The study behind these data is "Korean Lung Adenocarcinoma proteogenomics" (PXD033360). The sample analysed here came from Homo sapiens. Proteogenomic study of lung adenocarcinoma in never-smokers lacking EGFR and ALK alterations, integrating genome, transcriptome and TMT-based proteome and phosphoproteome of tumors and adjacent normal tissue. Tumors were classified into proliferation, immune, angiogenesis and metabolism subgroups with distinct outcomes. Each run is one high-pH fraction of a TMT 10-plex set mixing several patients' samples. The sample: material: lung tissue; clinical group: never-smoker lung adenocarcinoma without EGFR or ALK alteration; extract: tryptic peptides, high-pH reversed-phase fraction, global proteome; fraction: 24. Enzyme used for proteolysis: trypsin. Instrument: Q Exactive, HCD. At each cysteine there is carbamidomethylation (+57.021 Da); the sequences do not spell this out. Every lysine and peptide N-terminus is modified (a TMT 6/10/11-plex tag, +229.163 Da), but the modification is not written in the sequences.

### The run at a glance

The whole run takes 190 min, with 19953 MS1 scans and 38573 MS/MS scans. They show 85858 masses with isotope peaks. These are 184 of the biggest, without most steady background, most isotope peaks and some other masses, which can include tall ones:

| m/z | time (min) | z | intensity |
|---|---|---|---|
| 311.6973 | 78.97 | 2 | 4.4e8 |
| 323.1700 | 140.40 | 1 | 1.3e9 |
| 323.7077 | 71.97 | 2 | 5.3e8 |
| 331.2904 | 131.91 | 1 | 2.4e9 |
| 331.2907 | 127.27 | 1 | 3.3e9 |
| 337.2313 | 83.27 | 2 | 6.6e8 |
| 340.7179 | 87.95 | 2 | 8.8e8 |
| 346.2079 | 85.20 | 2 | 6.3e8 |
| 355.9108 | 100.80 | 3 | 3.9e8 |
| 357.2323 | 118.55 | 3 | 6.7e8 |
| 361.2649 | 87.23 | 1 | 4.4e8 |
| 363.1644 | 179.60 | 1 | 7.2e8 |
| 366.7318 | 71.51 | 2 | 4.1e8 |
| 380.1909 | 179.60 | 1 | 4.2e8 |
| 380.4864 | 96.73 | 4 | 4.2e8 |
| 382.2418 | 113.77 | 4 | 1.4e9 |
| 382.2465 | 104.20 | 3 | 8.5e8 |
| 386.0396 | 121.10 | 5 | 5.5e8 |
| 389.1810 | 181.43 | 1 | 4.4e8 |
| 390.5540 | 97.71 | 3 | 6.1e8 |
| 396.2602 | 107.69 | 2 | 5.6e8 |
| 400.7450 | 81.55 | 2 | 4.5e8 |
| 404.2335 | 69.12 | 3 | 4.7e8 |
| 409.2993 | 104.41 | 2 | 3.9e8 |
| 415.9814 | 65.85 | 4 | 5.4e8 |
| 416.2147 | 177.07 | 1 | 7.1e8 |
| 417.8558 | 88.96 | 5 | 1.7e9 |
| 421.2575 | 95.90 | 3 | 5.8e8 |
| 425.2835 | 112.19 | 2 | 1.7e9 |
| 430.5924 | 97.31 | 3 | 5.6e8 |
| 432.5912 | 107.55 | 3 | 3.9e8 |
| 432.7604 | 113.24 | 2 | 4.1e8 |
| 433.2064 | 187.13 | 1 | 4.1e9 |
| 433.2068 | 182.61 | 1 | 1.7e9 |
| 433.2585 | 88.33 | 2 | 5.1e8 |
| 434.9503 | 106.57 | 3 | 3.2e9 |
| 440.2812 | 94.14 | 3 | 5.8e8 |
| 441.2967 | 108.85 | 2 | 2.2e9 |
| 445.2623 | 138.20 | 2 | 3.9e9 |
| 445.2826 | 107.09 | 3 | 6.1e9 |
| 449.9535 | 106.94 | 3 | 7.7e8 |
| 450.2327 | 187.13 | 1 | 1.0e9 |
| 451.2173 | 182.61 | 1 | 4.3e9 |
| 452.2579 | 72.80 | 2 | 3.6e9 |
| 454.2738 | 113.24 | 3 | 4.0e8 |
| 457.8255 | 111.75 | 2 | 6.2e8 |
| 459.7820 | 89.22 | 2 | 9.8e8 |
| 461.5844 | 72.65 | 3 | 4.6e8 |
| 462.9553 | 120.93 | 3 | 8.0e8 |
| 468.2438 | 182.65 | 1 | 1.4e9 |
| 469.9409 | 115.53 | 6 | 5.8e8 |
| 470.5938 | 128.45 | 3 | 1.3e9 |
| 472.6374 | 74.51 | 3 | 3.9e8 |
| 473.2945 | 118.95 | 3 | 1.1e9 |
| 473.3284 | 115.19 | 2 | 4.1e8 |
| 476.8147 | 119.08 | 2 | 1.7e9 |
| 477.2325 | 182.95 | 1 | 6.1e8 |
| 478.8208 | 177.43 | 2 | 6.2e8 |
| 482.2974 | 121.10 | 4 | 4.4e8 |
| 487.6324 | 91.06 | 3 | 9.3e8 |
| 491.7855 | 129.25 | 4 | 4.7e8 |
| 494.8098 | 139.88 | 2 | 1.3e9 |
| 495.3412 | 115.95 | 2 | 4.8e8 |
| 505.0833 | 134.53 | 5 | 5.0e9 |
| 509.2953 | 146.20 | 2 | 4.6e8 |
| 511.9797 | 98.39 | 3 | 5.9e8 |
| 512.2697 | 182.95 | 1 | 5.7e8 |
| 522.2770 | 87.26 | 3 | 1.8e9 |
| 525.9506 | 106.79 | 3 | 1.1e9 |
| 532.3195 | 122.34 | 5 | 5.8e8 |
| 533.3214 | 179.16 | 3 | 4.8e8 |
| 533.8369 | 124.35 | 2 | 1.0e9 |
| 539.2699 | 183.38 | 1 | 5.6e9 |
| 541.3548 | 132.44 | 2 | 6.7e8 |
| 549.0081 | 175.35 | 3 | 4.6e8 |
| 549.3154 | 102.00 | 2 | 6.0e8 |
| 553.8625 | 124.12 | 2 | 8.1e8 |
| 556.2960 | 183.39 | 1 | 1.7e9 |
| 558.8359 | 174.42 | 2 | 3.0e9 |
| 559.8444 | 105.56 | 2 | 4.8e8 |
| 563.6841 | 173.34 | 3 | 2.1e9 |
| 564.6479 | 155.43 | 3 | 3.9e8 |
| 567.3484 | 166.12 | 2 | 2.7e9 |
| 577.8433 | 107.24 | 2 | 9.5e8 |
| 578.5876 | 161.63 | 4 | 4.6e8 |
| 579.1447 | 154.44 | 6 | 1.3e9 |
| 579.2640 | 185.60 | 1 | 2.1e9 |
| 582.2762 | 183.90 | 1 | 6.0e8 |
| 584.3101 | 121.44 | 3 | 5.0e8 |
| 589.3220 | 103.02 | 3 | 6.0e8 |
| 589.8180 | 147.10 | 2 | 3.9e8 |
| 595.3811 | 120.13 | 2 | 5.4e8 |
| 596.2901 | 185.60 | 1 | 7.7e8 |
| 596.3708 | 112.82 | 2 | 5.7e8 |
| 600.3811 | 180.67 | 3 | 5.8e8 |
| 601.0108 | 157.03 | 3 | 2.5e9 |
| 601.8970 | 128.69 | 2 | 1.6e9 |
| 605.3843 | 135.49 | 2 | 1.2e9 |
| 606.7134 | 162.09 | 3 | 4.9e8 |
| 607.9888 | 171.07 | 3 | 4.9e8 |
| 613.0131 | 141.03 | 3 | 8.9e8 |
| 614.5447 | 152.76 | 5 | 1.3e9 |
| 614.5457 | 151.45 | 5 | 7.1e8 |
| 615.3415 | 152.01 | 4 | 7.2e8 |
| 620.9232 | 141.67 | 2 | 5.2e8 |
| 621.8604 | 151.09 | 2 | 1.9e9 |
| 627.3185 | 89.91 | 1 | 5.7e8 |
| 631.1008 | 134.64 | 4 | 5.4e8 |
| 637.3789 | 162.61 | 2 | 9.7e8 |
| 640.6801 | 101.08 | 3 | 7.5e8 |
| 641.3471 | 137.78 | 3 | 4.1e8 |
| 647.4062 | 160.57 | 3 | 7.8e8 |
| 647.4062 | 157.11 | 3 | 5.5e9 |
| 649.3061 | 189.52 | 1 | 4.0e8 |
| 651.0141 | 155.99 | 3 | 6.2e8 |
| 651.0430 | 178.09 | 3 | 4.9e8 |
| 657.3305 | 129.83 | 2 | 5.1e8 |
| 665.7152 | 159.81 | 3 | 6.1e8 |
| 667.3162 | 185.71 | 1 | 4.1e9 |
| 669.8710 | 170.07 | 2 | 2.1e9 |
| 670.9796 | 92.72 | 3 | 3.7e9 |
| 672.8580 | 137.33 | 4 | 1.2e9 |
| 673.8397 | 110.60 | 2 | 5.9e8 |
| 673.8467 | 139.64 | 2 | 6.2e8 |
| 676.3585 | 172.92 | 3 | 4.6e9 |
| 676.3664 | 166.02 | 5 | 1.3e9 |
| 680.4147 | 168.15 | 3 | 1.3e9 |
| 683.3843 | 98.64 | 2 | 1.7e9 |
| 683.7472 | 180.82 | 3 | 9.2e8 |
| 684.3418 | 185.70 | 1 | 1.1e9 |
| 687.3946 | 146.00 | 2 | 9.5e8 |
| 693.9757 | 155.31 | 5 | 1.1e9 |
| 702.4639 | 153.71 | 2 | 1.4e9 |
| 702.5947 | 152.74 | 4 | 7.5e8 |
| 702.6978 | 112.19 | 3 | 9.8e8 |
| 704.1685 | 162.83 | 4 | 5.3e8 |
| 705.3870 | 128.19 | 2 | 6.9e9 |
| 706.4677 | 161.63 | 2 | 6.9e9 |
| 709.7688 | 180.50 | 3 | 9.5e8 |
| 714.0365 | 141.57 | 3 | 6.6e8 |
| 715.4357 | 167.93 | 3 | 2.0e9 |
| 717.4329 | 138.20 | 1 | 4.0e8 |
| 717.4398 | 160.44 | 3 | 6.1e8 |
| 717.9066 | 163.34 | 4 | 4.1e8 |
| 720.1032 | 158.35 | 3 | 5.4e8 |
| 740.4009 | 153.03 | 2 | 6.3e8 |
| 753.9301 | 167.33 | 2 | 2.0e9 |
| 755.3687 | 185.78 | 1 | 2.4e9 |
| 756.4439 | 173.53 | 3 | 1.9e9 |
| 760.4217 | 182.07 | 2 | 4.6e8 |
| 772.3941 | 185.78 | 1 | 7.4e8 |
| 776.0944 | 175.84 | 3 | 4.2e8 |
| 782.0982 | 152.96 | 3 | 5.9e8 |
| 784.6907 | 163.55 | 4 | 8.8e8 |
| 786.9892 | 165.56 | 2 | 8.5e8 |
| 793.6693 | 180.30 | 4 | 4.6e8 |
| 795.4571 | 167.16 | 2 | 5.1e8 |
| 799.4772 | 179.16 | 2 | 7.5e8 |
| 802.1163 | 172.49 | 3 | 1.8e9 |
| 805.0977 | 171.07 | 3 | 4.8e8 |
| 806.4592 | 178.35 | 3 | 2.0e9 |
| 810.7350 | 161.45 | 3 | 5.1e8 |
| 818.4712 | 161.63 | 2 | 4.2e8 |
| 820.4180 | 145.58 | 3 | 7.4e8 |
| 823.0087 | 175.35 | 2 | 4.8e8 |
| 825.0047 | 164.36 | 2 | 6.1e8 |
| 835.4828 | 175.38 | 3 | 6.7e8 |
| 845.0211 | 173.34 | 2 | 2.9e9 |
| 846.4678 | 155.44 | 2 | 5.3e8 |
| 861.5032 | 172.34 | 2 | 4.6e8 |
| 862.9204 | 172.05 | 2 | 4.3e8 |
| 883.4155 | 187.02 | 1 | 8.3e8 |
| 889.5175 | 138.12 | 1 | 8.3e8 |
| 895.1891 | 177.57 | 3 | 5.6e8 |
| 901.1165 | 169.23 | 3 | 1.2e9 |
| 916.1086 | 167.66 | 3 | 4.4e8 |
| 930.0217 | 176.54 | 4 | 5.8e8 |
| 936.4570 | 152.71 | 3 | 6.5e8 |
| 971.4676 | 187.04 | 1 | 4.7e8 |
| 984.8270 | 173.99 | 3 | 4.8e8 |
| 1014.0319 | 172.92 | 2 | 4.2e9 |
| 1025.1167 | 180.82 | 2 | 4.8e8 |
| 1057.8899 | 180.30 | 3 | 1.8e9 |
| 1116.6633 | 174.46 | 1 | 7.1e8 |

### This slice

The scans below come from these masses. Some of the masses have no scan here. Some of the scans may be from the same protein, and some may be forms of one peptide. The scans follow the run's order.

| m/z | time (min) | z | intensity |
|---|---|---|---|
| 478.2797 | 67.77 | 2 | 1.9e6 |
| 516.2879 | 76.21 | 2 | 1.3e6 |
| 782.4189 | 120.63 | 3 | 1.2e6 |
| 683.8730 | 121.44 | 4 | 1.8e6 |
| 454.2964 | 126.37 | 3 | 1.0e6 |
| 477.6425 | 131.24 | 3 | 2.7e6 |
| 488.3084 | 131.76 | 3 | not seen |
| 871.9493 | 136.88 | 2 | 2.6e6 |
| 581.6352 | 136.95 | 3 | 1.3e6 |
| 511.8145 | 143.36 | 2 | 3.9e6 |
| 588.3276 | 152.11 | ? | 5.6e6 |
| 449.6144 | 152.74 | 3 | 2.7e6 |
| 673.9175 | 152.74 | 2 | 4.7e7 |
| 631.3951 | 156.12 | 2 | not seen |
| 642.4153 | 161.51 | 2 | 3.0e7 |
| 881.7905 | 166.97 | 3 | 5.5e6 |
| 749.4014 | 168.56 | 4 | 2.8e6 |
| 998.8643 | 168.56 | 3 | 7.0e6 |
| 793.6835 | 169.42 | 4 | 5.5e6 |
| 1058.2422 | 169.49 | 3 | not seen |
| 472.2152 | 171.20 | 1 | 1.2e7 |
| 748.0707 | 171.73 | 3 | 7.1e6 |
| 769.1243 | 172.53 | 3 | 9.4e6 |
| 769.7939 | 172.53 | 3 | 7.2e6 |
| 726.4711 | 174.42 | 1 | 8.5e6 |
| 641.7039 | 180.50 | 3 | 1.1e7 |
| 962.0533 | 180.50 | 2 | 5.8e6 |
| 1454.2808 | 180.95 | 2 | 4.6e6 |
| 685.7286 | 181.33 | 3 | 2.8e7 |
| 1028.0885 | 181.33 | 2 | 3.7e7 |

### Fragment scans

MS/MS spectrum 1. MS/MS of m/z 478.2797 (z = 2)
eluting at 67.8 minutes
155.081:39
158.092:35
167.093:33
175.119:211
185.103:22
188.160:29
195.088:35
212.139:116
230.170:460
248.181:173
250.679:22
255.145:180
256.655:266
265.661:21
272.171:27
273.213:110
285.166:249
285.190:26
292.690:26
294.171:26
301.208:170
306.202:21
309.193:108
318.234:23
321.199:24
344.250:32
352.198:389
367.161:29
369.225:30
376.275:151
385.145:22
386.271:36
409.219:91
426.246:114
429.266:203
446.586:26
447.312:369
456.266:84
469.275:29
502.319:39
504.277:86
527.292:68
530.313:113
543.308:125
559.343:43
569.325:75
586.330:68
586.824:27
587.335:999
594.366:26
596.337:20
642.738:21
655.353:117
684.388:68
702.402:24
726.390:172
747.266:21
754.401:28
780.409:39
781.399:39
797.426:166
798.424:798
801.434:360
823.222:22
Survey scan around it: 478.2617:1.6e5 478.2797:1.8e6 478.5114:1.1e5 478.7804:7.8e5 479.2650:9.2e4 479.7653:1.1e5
Candidate: AQTGPPR (99%)
From: 5-oxoprolinase (OPLAH, O14841)
Peaks accounted for:
int. GP	155.081
y1-NH3	158.092
y1	175.119
intact tag	230.170
y2-NH3	255.145
y2	272.171
a1	273.213
b1	301.208
y3-NH3	352.198
y3	369.225
y4-NH3	409.219
y4	426.246
b2	429.266
parent-H2O++	469.275
a3	502.319
y5	527.292
b3	530.313
a4	559.343
b4-H2O	569.325
b4	587.335
y6	655.353
b5	684.388

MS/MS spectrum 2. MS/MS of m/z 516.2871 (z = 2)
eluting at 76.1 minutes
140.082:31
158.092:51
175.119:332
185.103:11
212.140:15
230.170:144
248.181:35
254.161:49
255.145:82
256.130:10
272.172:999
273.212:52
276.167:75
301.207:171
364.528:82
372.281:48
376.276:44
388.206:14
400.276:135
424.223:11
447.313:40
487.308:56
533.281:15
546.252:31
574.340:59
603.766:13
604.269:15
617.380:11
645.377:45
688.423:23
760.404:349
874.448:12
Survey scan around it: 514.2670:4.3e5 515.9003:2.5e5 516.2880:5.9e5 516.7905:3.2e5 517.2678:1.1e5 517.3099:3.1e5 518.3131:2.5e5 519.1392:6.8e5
Candidate: AVSSADPR (99%)
From: Transforming acidic coiled-coil-containing protein 2 (TACC2, O95359)
Peaks accounted for:
y1-NH3	158.092
y1	175.119
intact tag	230.170
y2-H2O	254.161
y2-NH3	255.145
y2	272.172
a1	273.212
b1	301.207
a2	372.281
b2	400.276
b3	487.308
b4	574.340
a5	617.380
b5	645.377
b6	760.404

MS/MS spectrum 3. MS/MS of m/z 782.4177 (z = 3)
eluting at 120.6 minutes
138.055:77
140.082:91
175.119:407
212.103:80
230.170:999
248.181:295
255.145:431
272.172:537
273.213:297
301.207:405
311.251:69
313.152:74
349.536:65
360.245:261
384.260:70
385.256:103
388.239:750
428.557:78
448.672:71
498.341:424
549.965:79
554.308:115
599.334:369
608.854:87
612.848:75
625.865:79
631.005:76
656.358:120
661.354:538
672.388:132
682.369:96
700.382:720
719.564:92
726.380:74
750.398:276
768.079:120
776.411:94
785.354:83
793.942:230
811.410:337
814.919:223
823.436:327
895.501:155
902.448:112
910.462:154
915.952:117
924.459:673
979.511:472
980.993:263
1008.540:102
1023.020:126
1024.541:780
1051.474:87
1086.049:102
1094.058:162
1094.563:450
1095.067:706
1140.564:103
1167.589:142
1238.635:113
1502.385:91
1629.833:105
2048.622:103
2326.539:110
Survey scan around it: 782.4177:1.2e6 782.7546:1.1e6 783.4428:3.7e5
Candidate: ASPNTPPGRVDENGPELLPR (99%)
From: Stalled ribosome sensor GCN1 (GCN1, Q92616)
Peaks accounted for:
y1	175.119
int. PN	212.103
intact tag	230.170
y2-NH3	255.145
y2	272.172
a1	273.213
b1	301.207
int. PNT	313.152
a2	360.245
y3	385.256
b2	388.239
y4	498.341
b9++	554.308
b4	599.334
b11++	661.354
a5	672.388
b5-H2O	682.369
b5	700.382
y13++	726.380
parent-H2O+++	776.411
b14++	811.410
y15-NH3++	814.919
y15++	823.436
y8	895.501
b16-NH3++	915.952
b16++	924.459
y18++	979.511
b17++	980.993
y19++	1023.020
y9	1024.541
y11	1238.635

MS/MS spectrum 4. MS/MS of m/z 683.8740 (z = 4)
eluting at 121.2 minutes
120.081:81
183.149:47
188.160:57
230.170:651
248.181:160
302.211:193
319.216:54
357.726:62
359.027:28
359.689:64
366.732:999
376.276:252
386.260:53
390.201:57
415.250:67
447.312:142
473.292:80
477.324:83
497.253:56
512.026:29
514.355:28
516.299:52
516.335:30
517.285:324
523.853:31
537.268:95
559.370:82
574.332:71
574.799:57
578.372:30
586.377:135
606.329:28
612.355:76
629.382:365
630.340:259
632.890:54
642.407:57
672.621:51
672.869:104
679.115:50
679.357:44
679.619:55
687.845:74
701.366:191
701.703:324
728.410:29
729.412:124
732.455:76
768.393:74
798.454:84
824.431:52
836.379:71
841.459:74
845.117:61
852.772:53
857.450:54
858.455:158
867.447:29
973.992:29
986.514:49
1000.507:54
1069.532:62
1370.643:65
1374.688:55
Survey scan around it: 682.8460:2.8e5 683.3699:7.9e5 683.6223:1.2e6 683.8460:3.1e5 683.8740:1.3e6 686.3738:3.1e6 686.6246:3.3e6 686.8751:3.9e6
Candidate: NATNVEQSFM(+15.99)TM(+15.99)AAEIKK (90%)
From: Ras-related protein Rab-1A (RAB1A, P62820)
Peaks accounted for:
imm F	120.081
intact tag	230.170
y1	376.276
b2	415.250
b3	516.299
y5++	523.853
y6++	559.370
b4	630.340
y7++	632.890
parent-NH3++++	679.619
y14+++	701.703
b5	729.412
b6	858.455
b7	986.514

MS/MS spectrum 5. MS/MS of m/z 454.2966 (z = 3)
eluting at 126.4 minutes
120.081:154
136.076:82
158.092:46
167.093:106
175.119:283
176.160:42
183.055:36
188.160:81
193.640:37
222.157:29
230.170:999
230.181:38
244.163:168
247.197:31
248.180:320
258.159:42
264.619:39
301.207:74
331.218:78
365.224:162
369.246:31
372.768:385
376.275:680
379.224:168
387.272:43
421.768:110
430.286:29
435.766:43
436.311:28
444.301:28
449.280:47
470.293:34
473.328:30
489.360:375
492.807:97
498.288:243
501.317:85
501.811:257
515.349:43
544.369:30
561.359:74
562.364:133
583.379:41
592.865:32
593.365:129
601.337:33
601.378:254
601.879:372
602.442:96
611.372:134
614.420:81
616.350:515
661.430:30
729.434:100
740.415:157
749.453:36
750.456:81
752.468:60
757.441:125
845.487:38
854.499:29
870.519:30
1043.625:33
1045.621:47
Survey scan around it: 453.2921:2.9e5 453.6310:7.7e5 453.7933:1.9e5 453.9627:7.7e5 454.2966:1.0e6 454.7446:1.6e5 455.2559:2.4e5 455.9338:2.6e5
Candidate: TLGDLVRK as its M+1 isotope (99%)
From: Stalled ribosome sensor GCN1 (GCN1, Q92616)
Peaks accounted for:
intact tag	230.170
b1	331.218
y4++	372.768
y1	376.275
y5-NH3++	421.768
y5++	430.286
b2	444.301
a3	473.328
b7++	492.807
y2-NH3	515.349
y3-NH3	614.420
b4	616.350
b5	729.434

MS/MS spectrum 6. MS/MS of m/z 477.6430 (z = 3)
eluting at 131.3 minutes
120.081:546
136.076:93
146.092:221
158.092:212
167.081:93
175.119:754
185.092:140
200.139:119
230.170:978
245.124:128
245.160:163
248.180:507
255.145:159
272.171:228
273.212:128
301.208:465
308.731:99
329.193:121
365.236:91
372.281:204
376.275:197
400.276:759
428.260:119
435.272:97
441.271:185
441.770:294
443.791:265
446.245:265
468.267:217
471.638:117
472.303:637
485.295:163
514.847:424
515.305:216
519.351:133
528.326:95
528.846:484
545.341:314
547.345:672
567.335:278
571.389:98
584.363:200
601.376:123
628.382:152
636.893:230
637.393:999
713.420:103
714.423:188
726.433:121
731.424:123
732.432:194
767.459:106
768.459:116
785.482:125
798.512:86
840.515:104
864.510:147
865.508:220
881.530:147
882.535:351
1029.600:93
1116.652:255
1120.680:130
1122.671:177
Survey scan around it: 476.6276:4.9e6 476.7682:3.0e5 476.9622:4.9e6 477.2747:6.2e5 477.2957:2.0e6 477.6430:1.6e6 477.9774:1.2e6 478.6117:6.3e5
Candidate: GKLEGLLSR (35%)
From: 5-oxoprolinase (OPLAH, O14841), if the peptide is right
Peaks accounted for:
y1-NH3	158.092
y1	175.119
intact tag	230.170
y2-NH3	245.124
b4++	443.791
parent-H2O+++	471.638
b5++	472.303
b6++	528.846
y5	545.341

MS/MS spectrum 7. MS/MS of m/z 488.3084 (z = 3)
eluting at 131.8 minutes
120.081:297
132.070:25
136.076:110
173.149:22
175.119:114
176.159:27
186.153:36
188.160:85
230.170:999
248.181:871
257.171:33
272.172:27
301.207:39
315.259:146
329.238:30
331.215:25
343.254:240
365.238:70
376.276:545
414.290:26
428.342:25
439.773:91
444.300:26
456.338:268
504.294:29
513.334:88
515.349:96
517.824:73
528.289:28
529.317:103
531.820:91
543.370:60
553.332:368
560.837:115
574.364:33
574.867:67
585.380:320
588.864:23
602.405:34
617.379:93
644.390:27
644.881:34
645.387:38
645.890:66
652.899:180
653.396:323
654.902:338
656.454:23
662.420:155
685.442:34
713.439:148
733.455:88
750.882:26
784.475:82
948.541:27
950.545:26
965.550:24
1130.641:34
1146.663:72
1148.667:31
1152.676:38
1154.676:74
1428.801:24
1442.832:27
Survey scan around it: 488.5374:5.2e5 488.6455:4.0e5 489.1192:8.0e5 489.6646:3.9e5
Candidate: LIEQAFRK (99%)
From: Forkhead box protein K2 (FOXK2, Q01167)
Peaks accounted for:
imm F	120.081
intact tag	230.170
a1	315.259
b1	343.254
y1	376.276
a2	428.342
y5++	439.773
b2	456.338
y6++	504.294
y2-NH3	515.349
y7++	560.837
b3	585.380
y3-NH3	662.420
a4	685.442
b4	713.439
y4-NH3	733.455
b5	784.475

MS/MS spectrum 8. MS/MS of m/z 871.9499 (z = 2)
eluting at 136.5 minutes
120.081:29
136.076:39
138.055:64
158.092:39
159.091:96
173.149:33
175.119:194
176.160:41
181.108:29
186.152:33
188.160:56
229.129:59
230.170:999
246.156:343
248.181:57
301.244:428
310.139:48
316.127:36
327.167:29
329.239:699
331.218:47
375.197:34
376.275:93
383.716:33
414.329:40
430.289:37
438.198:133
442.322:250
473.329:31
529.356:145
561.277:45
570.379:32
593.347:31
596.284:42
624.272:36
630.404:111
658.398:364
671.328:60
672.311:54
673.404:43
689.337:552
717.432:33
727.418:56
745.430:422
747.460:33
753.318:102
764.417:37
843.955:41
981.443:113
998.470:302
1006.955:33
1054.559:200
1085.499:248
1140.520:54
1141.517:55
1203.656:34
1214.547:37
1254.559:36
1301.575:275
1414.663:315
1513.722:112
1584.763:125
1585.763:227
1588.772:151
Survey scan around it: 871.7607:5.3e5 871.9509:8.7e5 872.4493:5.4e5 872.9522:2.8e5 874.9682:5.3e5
Candidate: VISESPPDQWEAR (99%)
From: Stalled ribosome sensor GCN1 (GCN1, Q92616)
Peaks accounted for:
y1-NH3	158.092
imm W	159.091
y1	175.119
y2-NH3	229.129
intact tag	230.170
y2	246.156
a1	301.244
int. PPD	310.139
int. WE	316.127
b1	329.239
y3	375.197
a2	414.329
int. PPDQ	438.198
b2	442.322
b3	529.356
y4	561.277
a4	630.404
b4	658.398
y5-H2O	671.328
y5-NH3	672.311
y5	689.337
a5	717.432
b5-H2O	727.418
b5	745.430
int. PPDQWE	753.318
y8-NH3	981.443
y8	998.470
b8	1054.559
y9	1085.499
y10	1214.547
y11	1301.575
y12	1414.663

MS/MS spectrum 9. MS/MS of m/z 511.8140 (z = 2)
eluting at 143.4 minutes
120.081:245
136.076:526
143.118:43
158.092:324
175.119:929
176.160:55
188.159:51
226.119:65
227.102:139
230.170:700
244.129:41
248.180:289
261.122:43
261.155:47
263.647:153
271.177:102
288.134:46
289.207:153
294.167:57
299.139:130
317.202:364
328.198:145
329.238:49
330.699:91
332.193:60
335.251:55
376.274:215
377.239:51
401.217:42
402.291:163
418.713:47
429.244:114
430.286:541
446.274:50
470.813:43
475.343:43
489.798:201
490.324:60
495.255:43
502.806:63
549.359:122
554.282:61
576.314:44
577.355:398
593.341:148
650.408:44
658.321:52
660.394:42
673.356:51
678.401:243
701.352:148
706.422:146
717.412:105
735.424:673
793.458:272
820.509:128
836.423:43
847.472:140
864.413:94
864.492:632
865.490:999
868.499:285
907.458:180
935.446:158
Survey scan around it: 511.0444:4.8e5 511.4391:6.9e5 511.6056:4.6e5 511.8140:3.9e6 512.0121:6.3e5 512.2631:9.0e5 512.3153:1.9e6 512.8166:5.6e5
Candidate: SLFTGLR (99%)
From: Dual oxidase 2 (DUOX2, Q9NRD8) (or a close relative)
Peaks accounted for:
imm F	120.081
y1-NH3	158.092
y1	175.119
intact tag	230.170
y2-NH3	271.177
a1	289.207
b1	317.202
y3-NH3	328.198
a2	402.291
y4-NH3	429.244
b2	430.286
y4	446.274
parent-H2O++	502.806
a3	549.359
y5-NH3	576.314
b3	577.355
y5	593.341
a4	650.408
b4-H2O	660.394
b4	678.401
y6	706.422
b5-H2O	717.412
b5	735.424

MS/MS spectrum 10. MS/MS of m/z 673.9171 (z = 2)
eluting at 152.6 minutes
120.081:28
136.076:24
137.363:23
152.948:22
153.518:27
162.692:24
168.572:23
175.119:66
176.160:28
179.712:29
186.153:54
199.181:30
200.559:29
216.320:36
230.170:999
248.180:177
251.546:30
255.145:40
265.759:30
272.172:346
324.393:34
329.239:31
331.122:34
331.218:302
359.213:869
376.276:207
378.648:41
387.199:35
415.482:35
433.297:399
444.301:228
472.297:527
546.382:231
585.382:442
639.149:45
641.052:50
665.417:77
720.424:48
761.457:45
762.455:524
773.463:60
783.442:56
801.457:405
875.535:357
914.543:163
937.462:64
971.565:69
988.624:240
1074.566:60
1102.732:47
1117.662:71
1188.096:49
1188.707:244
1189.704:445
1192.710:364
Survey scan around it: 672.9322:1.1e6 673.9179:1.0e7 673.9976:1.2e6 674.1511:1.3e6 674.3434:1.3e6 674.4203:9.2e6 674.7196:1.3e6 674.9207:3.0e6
Candidate: EILSELGK (98%)
From: Stalled ribosome sensor GCN1 (GCN1, Q92616)
Peaks accounted for:
intact tag	230.170
a1	331.218
b1	359.213
y1	376.276
y2	433.297
a2	444.301
b2	472.297
y3	546.382
b3	585.382
y5	762.455
a5	773.463
b5-H2O	783.442
b5	801.457
y6	875.535
b6	914.543
b7	971.565
y7	988.624

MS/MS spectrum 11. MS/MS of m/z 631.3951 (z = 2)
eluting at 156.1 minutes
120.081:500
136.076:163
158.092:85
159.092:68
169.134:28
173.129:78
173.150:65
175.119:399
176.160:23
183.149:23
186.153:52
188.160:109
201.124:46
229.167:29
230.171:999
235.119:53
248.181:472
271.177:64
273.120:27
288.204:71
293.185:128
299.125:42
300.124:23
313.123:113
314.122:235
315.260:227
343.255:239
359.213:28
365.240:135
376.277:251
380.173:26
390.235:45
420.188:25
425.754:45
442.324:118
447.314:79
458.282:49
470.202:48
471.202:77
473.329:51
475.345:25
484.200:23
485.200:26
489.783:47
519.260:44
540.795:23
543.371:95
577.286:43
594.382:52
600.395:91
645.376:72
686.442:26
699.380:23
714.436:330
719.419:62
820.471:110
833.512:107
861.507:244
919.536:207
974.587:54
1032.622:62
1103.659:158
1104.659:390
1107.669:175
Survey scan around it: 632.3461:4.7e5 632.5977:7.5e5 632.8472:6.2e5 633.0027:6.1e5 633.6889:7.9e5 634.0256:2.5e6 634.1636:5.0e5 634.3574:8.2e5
Candidate: IVTGNFILR (99%)
From: F-box only protein 22 (FBXO22, Q8NEZ5)
Peaks accounted for:
imm F	120.081
y1-NH3	158.092
y1	175.119
intact tag	230.171
y2-NH3	271.177
int. TGN	273.120
y2	288.204
a1	315.260
b1	343.255
int. TGNF	420.188
b2	442.324
b3	543.371
b4	600.395
y5-NH3	645.376
a5	686.442
b5	714.436
y6	719.419
y7	820.471
a6	833.512
b6	861.507
y8	919.536
b7	974.587

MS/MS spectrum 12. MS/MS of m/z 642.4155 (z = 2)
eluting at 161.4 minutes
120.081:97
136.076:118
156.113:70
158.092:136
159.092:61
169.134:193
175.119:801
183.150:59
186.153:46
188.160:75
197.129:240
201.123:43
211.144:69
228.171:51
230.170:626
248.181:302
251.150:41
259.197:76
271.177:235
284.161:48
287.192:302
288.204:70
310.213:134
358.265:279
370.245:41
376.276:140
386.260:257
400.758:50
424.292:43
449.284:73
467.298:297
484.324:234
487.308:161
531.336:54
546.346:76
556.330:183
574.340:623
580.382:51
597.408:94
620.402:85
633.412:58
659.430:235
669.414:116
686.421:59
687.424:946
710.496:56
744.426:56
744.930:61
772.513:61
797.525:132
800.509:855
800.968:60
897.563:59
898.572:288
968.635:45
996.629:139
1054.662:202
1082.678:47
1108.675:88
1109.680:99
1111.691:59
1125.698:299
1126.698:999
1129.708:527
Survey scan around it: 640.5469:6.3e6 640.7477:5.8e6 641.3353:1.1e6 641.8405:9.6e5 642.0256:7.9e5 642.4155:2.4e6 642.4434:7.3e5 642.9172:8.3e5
Candidate: GVTSILPVLR (99%)
From: Stalled ribosome sensor GCN1 (GCN1, Q92616)
Peaks accounted for:
y1-NH3	158.092
int. PV-CO	169.134
y1	175.119
int. LP-CO	183.150
int. PV	197.129
int. VT	201.123
int. LP	211.144
intact tag	230.170
a1	259.197
y2-NH3	271.177
b1	287.192
y2	288.204
int. LPV	310.213
a2	358.265
y3-NH3	370.245
b2	386.260
y4-NH3	467.298
y4	484.324
b3	487.308
a4	546.346
b4-H2O	556.330
b4	574.340
y5-NH3	580.382
y5	597.408
parent-H2O++	633.412
a5	659.430
b5-H2O	669.414
b5	687.424
y6	710.496
a6	772.513
y7	797.525
b6	800.509
b7	897.563
y8	898.572
a8	968.635
b8	996.629

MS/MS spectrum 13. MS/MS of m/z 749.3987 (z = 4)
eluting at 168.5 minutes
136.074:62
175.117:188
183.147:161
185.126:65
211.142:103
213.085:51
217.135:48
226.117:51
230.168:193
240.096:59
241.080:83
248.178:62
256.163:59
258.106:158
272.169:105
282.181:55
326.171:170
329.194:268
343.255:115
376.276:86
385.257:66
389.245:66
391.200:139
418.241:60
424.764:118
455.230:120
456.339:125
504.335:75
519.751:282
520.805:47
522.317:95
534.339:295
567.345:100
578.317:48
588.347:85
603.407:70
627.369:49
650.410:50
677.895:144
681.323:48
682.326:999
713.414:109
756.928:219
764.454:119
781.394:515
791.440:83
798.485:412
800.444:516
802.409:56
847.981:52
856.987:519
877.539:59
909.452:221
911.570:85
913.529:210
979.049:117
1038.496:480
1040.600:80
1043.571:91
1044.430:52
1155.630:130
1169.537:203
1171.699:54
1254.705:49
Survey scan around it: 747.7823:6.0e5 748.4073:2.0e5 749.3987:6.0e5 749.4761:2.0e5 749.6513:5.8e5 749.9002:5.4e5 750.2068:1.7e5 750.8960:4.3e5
Candidate: YSSDVQEMILSSATADRIPIAVSGVR (99%)
From: Stalled ribosome sensor GCN1 (GCN1, Q92616)
Peaks accounted for:
imm Y	136.074
y1	175.117
int. IP	211.142
int. PIA	282.181
y4	418.241
y10++	534.339
y6	588.347
y12++	627.369
y13++	677.895
b4	682.326
y14++	713.414
y15++	756.928
b5	781.394
y16-H2O++	791.440
y8	798.485
y16++	800.444
y17-H2O++	847.981
y17++	856.987
b6	909.452
y9	911.570
y18++	913.529
y19++	979.049
b7	1038.496
y20++	1043.571
b8	1169.537

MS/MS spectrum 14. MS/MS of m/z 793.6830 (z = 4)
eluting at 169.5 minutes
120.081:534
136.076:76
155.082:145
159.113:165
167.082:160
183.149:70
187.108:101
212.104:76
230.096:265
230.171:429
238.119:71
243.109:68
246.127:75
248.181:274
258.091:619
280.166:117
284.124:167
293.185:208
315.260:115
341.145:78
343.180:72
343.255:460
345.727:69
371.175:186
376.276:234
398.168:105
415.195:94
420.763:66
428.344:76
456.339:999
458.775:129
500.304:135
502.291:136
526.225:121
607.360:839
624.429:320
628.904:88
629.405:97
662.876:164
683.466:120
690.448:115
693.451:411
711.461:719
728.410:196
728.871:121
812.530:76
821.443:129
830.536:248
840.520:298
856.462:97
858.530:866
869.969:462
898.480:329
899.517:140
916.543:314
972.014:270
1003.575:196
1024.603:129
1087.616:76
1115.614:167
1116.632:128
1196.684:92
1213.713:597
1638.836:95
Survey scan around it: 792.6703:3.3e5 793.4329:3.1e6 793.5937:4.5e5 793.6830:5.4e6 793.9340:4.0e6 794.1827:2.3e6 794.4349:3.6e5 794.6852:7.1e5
Candidate: LLPASFPCIFGPGENQPLSPEASRK as its M+1 isotope (99%)
From: 5-oxoprolinase (OPLAH, O14841)
Peaks accounted for:
imm F	120.081
int. GP	155.082
int. GPG	212.104
int. PC-CO	230.096
intact tag	230.171
int. NQ	243.109
int. PC	258.091
int. PGE	284.124
a1	315.260
int. GPGE	341.145
b1	343.255
y4++	345.727
int. PCI	371.175
y1	376.276
int. PGEN	398.168
a2	428.344
b2	456.339
y6++	458.775
y7++	502.291
int. PGENQ	526.225
y9++	607.360
b4	624.429
y10-NH3++	662.876
a5	683.466
y4	690.448
b5-H2O	693.451
b5	711.461
y11++	728.410
y13++	821.443
a6	830.536
b6-H2O	840.520
b6	858.530
y14++	869.969
y15++	898.480
y6-NH3	899.517
y6	916.543
y16++	972.014
y7	1003.575
a8	1087.616
b8	1115.614
y9-NH3	1196.684
y9	1213.713

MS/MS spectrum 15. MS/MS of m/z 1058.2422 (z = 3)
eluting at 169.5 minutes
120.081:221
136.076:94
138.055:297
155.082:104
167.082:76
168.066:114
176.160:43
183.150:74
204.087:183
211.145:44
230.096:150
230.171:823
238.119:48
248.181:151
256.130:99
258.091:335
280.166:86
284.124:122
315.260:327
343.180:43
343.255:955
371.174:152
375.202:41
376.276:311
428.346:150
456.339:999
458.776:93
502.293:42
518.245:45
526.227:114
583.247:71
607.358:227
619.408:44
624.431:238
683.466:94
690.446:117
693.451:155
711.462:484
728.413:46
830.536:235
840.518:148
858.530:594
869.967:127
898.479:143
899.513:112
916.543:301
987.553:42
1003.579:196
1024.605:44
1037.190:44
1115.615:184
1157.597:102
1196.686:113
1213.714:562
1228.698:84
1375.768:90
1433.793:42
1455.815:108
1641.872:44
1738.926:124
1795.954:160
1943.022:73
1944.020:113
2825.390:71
Candidate: LLPASFPCIFGPGENQPLSPEASRK as its M+2 isotope (99%)
From: 5-oxoprolinase (OPLAH, O14841)
Peaks accounted for:
imm F	120.081
int. GP	155.082
int. LP-CO	183.150
int. LP	211.145
int. PC-CO	230.096
intact tag	230.171
int. PAS-H2O	238.119
int. PAS	256.130
int. PC	258.091
int. PGE	284.124
a1	315.260
b1	343.255
int. PCI	371.174
y1	376.276
a2	428.346
b2	456.339
y6++	458.776
y7++	502.293
int. FPCI	518.245
int. PGENQ	526.227
y9++	607.358
y3	619.408
b4	624.431
a5	683.466
y4	690.446
b5-H2O	693.451
b5	711.462
y11++	728.413
a6	830.536
b6-H2O	840.518
b6	858.530
y14++	869.967
y15++	898.479
y6-NH3	899.513
y6	916.543
y7	1003.579
b8	1115.615
y9-NH3	1196.686
y9	1213.714
b9	1228.698
b10	1375.768
y11	1455.815
y13	1641.872
y14	1738.926
y15	1795.954
y16	1943.022
y16 13C	1944.020

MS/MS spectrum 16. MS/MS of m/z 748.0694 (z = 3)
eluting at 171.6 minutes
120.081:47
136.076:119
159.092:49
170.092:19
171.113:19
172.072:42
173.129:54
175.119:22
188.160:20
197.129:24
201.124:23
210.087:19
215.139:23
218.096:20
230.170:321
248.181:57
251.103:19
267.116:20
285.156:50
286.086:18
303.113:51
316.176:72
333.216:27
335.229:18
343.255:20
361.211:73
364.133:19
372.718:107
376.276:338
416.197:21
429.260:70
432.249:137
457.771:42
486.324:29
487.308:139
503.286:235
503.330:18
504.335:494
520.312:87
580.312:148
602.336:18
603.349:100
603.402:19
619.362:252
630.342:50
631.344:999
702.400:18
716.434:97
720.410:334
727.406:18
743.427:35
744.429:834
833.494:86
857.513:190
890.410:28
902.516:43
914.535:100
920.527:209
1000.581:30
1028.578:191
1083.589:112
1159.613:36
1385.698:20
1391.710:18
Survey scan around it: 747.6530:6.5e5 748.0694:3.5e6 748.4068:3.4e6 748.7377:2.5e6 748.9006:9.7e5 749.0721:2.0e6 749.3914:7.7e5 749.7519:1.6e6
Candidate: MAAQIIGNMYSLTDQK (99%)
From: Stalled ribosome sensor GCN1 (GCN1, Q92616)
Peaks accounted for:
imm Y	136.076
int. IG	171.113
int. GN	172.072
int. SL-CO	173.129
int. LT-H2O	197.129
int. SL	201.124
int. LT	215.139
intact tag	230.170
int. YS	251.103
int. IGN	285.156
int. GNM	303.113
a1	333.216
b1	361.211
y1	376.276
int. IGNM	416.197
b2	432.249
y2-H2O	486.324
y2-NH3	487.308
b3	503.286
y2	504.335
y3-NH3	602.336
a4	603.349
y3	619.362
b4	631.344
y4-H2O	702.400
a5	716.434
y4	720.410
b5-NH3	727.406
b5	744.429
y5	833.494
b6	857.513
y6-H2O	902.516
b7	914.535
y6	920.527
a8	1000.581
b8	1028.578
y7	1083.589
b9	1159.613
y10	1385.698
b11-H2O	1391.710

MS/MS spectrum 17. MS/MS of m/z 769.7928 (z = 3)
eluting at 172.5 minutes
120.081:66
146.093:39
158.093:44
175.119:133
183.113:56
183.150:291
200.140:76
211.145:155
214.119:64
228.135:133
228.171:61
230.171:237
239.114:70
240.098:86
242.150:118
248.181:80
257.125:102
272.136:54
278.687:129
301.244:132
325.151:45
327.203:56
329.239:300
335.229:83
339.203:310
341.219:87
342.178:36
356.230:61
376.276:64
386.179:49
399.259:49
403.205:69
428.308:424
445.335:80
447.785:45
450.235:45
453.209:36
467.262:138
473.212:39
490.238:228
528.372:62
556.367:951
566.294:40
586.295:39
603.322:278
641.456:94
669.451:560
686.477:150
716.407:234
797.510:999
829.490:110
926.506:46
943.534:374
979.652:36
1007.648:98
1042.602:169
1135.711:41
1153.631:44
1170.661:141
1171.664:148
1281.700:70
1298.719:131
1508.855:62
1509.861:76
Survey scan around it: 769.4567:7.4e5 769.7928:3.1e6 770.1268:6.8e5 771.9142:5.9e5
Candidate: VVQLQPLQQVNLILSNNR as its M+2 isotope (99%)
From: Dual oxidase 2 (DUOX2, Q9NRD8)
Peaks accounted for:
y1-NH3	158.093
y1	175.119
int. PL-CO	183.150
int. VQ-CO	200.140
int. PL	211.145
int. VN	214.119
int. VQ	228.135
intact tag	230.171
int. QL	242.150
int. QQ	257.125
y2-NH3	272.136
a1	301.244
int. VNL	327.203
b1	329.239
int. LQP	339.203
int. VQL	341.219
int. QVN	342.178
y3-NH3	386.179
y3	403.205
b2	428.308
int. QLQP	467.262
y4-NH3	473.212
y4	490.238
a3	528.372
b3	556.367
y5-NH3	586.295
y5	603.322
a4	641.456
b4	669.451
y6	716.407
b5	797.510
y7	829.490
y8-NH3	926.506
y8	943.534
a7	979.652
b7	1007.648
y9	1042.602
b8	1135.711
y10-NH3	1153.631
y10	1170.661
y10 13C	1171.664
y11-NH3	1281.700
y11	1298.719
y13	1508.855
y13 13C	1509.861

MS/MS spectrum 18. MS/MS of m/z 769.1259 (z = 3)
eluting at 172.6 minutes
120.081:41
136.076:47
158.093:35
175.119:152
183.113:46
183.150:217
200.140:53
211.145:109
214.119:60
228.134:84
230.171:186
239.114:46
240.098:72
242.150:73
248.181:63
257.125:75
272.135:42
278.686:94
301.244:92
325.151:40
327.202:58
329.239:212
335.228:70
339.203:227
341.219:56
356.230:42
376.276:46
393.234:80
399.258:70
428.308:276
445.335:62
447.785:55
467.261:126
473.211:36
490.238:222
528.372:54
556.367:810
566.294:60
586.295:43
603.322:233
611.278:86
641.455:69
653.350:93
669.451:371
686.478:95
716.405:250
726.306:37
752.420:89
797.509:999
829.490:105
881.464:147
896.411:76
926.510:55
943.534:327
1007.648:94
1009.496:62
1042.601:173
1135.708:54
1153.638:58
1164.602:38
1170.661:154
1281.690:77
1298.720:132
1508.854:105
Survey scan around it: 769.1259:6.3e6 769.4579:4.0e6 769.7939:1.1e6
Candidate: VVQLQPLQQVNLILSNNR (99%)
From: Dual oxidase 2 (DUOX2, Q9NRD8)
Peaks accounted for:
y1-NH3	158.093
y1	175.119
int. PL-CO	183.150
int. VQ-CO	200.140
int. PL	211.145
int. VN	214.119
int. VQ	228.134
intact tag	230.171
int. QL	242.150
int. QQ	257.125
y2-NH3	272.135
a1	301.244
int. VNL	327.202
b1	329.239
int. LQP	339.203
int. VQL	341.219
b2	428.308
int. QLQP	467.261
y4-NH3	473.211
y4	490.238
a3	528.372
b3	556.367
y5-NH3	586.295
y5	603.322
a4	641.455
b4	669.451
y6	716.405
b5	797.509
y7	829.490
y8-NH3	926.510
y8	943.534
b7	1007.648
y9	1042.601
b8	1135.708
y10-NH3	1153.638
y10	1170.661
y11-NH3	1281.690
y11	1298.720
y13	1508.854

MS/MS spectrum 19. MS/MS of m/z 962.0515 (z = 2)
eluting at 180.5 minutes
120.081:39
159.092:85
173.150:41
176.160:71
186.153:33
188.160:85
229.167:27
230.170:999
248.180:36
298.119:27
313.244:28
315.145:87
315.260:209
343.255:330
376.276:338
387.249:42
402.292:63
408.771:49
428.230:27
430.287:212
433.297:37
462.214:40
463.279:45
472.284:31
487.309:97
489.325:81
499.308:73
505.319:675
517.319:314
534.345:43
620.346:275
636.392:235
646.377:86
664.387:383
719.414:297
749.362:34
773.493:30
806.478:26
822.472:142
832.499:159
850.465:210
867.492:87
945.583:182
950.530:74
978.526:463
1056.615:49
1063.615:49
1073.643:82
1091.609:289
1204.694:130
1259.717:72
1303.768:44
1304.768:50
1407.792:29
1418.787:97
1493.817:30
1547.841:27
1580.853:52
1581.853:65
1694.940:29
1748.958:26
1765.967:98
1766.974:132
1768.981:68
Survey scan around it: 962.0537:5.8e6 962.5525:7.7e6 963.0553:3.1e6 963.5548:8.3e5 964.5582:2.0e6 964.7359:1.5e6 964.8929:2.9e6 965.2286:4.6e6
Candidate: LSSFWQLIVDEK (99%)
From: Stalled ribosome sensor GCN1 (GCN1, Q92616)
Peaks accounted for:
imm F	120.081
imm W	159.092
intact tag	230.170
int. WQ	315.145
a1	315.260
b1	343.255
y1	376.276
a2	402.292
int. WQL	428.230
b2	430.287
int. FWQ	462.214
y2-H2O	487.309
a3	489.325
b3-H2O	499.308
y2	505.319
b3	517.319
y3	620.346
a4	636.392
b4-H2O	646.377
b4	664.387
y4	719.414
a5	822.472
y5	832.499
b5	850.465
y6	945.583
a6	950.530
b6	978.526
y7-NH3	1056.615
a7	1063.615
y7	1073.643
b7	1091.609
b8	1204.694
y8	1259.717
b9	1303.768
b9 13C	1304.768
b10	1418.787
y10	1493.817
b11	1547.841
y11	1580.853
y11 13C	1581.853

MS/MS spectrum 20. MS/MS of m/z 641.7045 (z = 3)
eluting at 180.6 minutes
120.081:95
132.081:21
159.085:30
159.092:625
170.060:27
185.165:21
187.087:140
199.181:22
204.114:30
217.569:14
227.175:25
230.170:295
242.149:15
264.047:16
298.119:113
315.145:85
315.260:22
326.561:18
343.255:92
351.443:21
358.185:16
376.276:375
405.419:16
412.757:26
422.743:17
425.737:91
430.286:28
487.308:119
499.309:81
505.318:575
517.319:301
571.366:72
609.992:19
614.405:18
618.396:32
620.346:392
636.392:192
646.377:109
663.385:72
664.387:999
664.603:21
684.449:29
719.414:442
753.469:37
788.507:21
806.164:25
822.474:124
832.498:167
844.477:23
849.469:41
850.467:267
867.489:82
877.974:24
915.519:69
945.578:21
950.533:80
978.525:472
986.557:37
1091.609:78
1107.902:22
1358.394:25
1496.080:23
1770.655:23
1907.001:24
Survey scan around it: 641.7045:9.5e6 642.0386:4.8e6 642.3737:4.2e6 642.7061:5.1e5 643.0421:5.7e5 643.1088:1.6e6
The same neutral mass as scan 19, at another charge and at about the same time. Recurring here: scan 19's b6, b7, y1, y2, y3, y4, y5 and y6.
Candidate: LSSFWQLIVDEK (99%)
From: Stalled ribosome sensor GCN1 (GCN1, Q92616)
Peaks accounted for:
imm F	120.081
imm W	159.092
int. LI-CO	199.181
int. LI	227.175
intact tag	230.170
int. QL	242.149
int. WQ	315.145
a1	315.260
b1	343.255
y1	376.276
b2	430.286
y2-H2O	487.308
b3-H2O	499.309
y2	505.318
b3	517.319
y3	620.346
a4	636.392
b4-H2O	646.377
b4	664.387
y4	719.414
a5	822.474
y5	832.498
b5	850.467
y6	945.578
a6	950.533
b6	978.525
b7	1091.609

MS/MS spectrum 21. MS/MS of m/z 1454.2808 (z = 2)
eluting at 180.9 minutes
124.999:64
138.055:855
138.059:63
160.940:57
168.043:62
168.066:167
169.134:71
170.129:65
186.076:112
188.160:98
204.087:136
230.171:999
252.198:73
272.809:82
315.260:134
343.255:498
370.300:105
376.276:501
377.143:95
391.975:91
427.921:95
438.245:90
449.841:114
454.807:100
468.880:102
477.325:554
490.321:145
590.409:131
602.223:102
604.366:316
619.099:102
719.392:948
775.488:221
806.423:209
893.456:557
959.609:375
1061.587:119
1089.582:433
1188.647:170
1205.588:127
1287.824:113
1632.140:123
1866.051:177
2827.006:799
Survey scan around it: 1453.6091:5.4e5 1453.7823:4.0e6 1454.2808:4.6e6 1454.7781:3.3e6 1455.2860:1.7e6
Candidate: LFNDSSPVVLEESWDALNAITK as its M+1 isotope (99%)
From: Stalled ribosome sensor GCN1 (GCN1, Q92616)
Peaks accounted for:
intact tag	230.171
a1	315.260
b1	343.255
y1	376.276
int. FND	377.143
y2	477.325
b2	490.321
y3	590.409
b3	604.366
b4	719.392
y5	775.488
b5	806.423
b6	893.456
y7	959.609
a8	1061.587
b8	1089.582
b9	1188.647

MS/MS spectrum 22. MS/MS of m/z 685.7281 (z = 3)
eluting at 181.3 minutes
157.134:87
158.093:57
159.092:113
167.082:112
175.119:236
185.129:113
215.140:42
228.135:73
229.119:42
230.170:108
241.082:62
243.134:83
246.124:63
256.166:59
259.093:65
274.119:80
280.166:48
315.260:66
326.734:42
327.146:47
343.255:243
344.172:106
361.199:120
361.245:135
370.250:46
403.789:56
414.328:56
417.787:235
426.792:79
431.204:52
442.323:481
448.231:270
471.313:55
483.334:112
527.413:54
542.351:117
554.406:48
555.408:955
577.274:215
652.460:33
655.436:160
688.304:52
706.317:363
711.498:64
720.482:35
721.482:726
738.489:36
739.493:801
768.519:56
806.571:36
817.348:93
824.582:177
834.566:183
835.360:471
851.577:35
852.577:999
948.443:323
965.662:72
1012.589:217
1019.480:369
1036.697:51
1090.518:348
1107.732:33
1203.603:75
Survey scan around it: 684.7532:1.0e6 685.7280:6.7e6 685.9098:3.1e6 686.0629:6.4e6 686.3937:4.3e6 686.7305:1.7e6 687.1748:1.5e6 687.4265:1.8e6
Candidate: LVLPSLLAALEEESWR (99%)
From: Stalled ribosome sensor GCN1 (GCN1, Q92616)
Peaks accounted for:
int. LA-CO	157.134
y1-NH3	158.093
imm W	159.092
y1	175.119
int. LA	185.129
int. LE-CO	215.140
intact tag	230.170
int. EE-H2O	241.082
int. LE	243.134
int. SW-CO	246.124
int. LAA	256.166
int. EE	259.093
int. SW	274.119
a1	315.260
b1	343.255
y2-NH3	344.172
y2	361.199
a2	414.328
y3-NH3	431.204
b2	442.323
y3	448.231
a3	527.413
b3	555.408
y4	577.274
b4	652.460
y5-H2O	688.304
y5	706.317
a5	711.498
b5-H2O	721.482
b5	739.493
y6-H2O	817.348
a6	824.582
b6-H2O	834.566
y6	835.360
b6	852.577
y7	948.443
b7	965.662
y8	1019.480
b8	1036.697
y9	1090.518
b9	1107.732
y10	1203.603

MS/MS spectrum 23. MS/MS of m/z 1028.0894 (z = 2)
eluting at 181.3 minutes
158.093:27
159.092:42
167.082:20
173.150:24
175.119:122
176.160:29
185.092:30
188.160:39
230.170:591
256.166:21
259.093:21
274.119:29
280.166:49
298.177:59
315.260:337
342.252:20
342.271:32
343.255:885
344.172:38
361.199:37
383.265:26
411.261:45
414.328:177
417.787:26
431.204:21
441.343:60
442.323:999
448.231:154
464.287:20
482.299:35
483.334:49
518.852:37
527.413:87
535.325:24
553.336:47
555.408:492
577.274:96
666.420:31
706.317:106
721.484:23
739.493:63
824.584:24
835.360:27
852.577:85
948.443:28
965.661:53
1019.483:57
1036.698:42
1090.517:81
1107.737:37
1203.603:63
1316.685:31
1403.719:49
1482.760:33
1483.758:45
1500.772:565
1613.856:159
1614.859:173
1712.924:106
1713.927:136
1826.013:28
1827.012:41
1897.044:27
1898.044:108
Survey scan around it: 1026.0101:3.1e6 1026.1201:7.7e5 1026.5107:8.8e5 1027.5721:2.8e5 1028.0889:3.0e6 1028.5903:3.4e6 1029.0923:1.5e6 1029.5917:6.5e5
Same neutral mass as scan 22, in a different charge state and at about the same time. Shared peaks include that scan's y3, y4, y5, y6, y7, y8, y9 and y10.
Candidate: LVLPSLLAALEEESWR (99%)
From: Stalled ribosome sensor GCN1 (GCN1, Q92616)
Peaks accounted for:
y1-NH3	158.093
imm W	159.092
int. PS-H2O	167.082
y1	175.119
int. PS	185.092
intact tag	230.170
int. LAA	256.166
int. EE	259.093
int. SW	274.119
int. LPS-H2O	280.166
int. LPS	298.177
a1	315.260
b1	343.255
y2-NH3	344.172
y2	361.199
int. LPSL	411.261
a2	414.328
y3-NH3	431.204
b2	442.323
y3	448.231
int. PSLLA	482.299
a3	527.413
int. PSLLAA	553.336
b3	555.408
y4	577.274
y5	706.317
b5-H2O	721.484
b5	739.493
a6	824.584
y6	835.360
b6	852.577
y7	948.443
b7	965.661
y8	1019.483
b8	1036.698
y9	1090.517
b9	1107.737
y10	1203.603
y11	1316.685
y12	1403.719
y13-H2O	1482.760
y13-NH3	1483.758
y13	1500.772
y14	1613.856
y14 13C	1614.859
y15	1712.924
y15 13C	1713.927

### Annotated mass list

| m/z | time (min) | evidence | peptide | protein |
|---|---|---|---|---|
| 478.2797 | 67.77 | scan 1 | AQTGPPR | OPLAH |
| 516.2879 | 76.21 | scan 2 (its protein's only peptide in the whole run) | AVSSADPR | TACC2 (rests on one peptide) |
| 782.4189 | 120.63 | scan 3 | ASPNTPPGRVDENGPELLPR | GCN1 |
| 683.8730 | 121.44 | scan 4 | NATNVEQSFM(+15.99)TM(+15.99)AAEIKK | RAB1A |
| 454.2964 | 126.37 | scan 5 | TLGDLVRK as its M+1 isotope | GCN1 |
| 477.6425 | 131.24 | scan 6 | GKLEGLLSR (only a guess) | OPLAH, if the peptide is right |
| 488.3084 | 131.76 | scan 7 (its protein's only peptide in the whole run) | LIEQAFRK | FOXK2 (rests on one peptide) |
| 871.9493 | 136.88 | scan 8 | VISESPPDQWEAR | GCN1 |
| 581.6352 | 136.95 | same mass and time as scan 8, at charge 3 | VISESPPDQWEAR | GCN1 |
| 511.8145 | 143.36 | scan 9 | SLFTGLR | DUOX2 (or a close relative) |
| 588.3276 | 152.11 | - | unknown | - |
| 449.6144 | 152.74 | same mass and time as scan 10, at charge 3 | EILSELGK | GCN1 |
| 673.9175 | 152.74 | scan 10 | EILSELGK | GCN1 |
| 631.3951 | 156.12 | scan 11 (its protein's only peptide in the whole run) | IVTGNFILR | FBXO22 (rests on one peptide) |
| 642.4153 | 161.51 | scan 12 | GVTSILPVLR | GCN1 |
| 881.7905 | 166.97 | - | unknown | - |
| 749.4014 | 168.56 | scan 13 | YSSDVQEMILSSATADRIPIAVSGVR | GCN1 |
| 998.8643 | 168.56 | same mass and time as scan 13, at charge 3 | YSSDVQEMILSSATADRIPIAVSGVR | GCN1 |
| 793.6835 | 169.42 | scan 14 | LLPASFPCIFGPGENQPLSPEASRK as its M+1 isotope | OPLAH |
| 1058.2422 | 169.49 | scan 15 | LLPASFPCIFGPGENQPLSPEASRK as its M+2 isotope | OPLAH |
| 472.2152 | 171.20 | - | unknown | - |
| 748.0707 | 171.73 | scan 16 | MAAQIIGNMYSLTDQK | GCN1 |
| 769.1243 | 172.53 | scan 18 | VVQLQPLQQVNLILSNNR | DUOX2 |
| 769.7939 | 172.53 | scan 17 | VVQLQPLQQVNLILSNNR as its M+2 isotope | DUOX2 |
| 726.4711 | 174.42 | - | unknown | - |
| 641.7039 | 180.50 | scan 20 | LSSFWQLIVDEK | GCN1 |
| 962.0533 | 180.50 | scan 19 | LSSFWQLIVDEK | GCN1 |
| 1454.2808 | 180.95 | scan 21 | LFNDSSPVVLEESWDALNAITK as its M+1 isotope | GCN1 |
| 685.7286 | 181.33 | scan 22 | LVLPSLLAALEEESWR | GCN1 |
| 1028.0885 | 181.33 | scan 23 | LVLPSLLAALEEESWR | GCN1 |

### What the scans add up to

- Scans 1, 14 and 15: 2 peptides of 5-oxoprolinase (OPLAH, O14841). These scans cover residues 401-425 and 652-658 of its 1288 residues. Scan 6 may belong here too.
- Scans 3, 5, 8, 10, 12, 13, 16, 19, 20, 21, 22 and 23: 10 peptides of Stalled ribosome sensor GCN1 (GCN1, Q92616). These scans cover residues 28-35, 510-521, 1018-1037, 1222-1234, 1497-1512, 1634-1649, 1948-1955, 2200-2221, 2260-2269 and 2505-2530 of its 2671 residues.
- Scans 9, 17 and 18: 2 peptides of Dual oxidase 2 (DUOX2, Q9NRD8). These scans cover residues 684-701 and 1479-1485 of its 1548 residues. 1 of the peptides could also come from a close relative.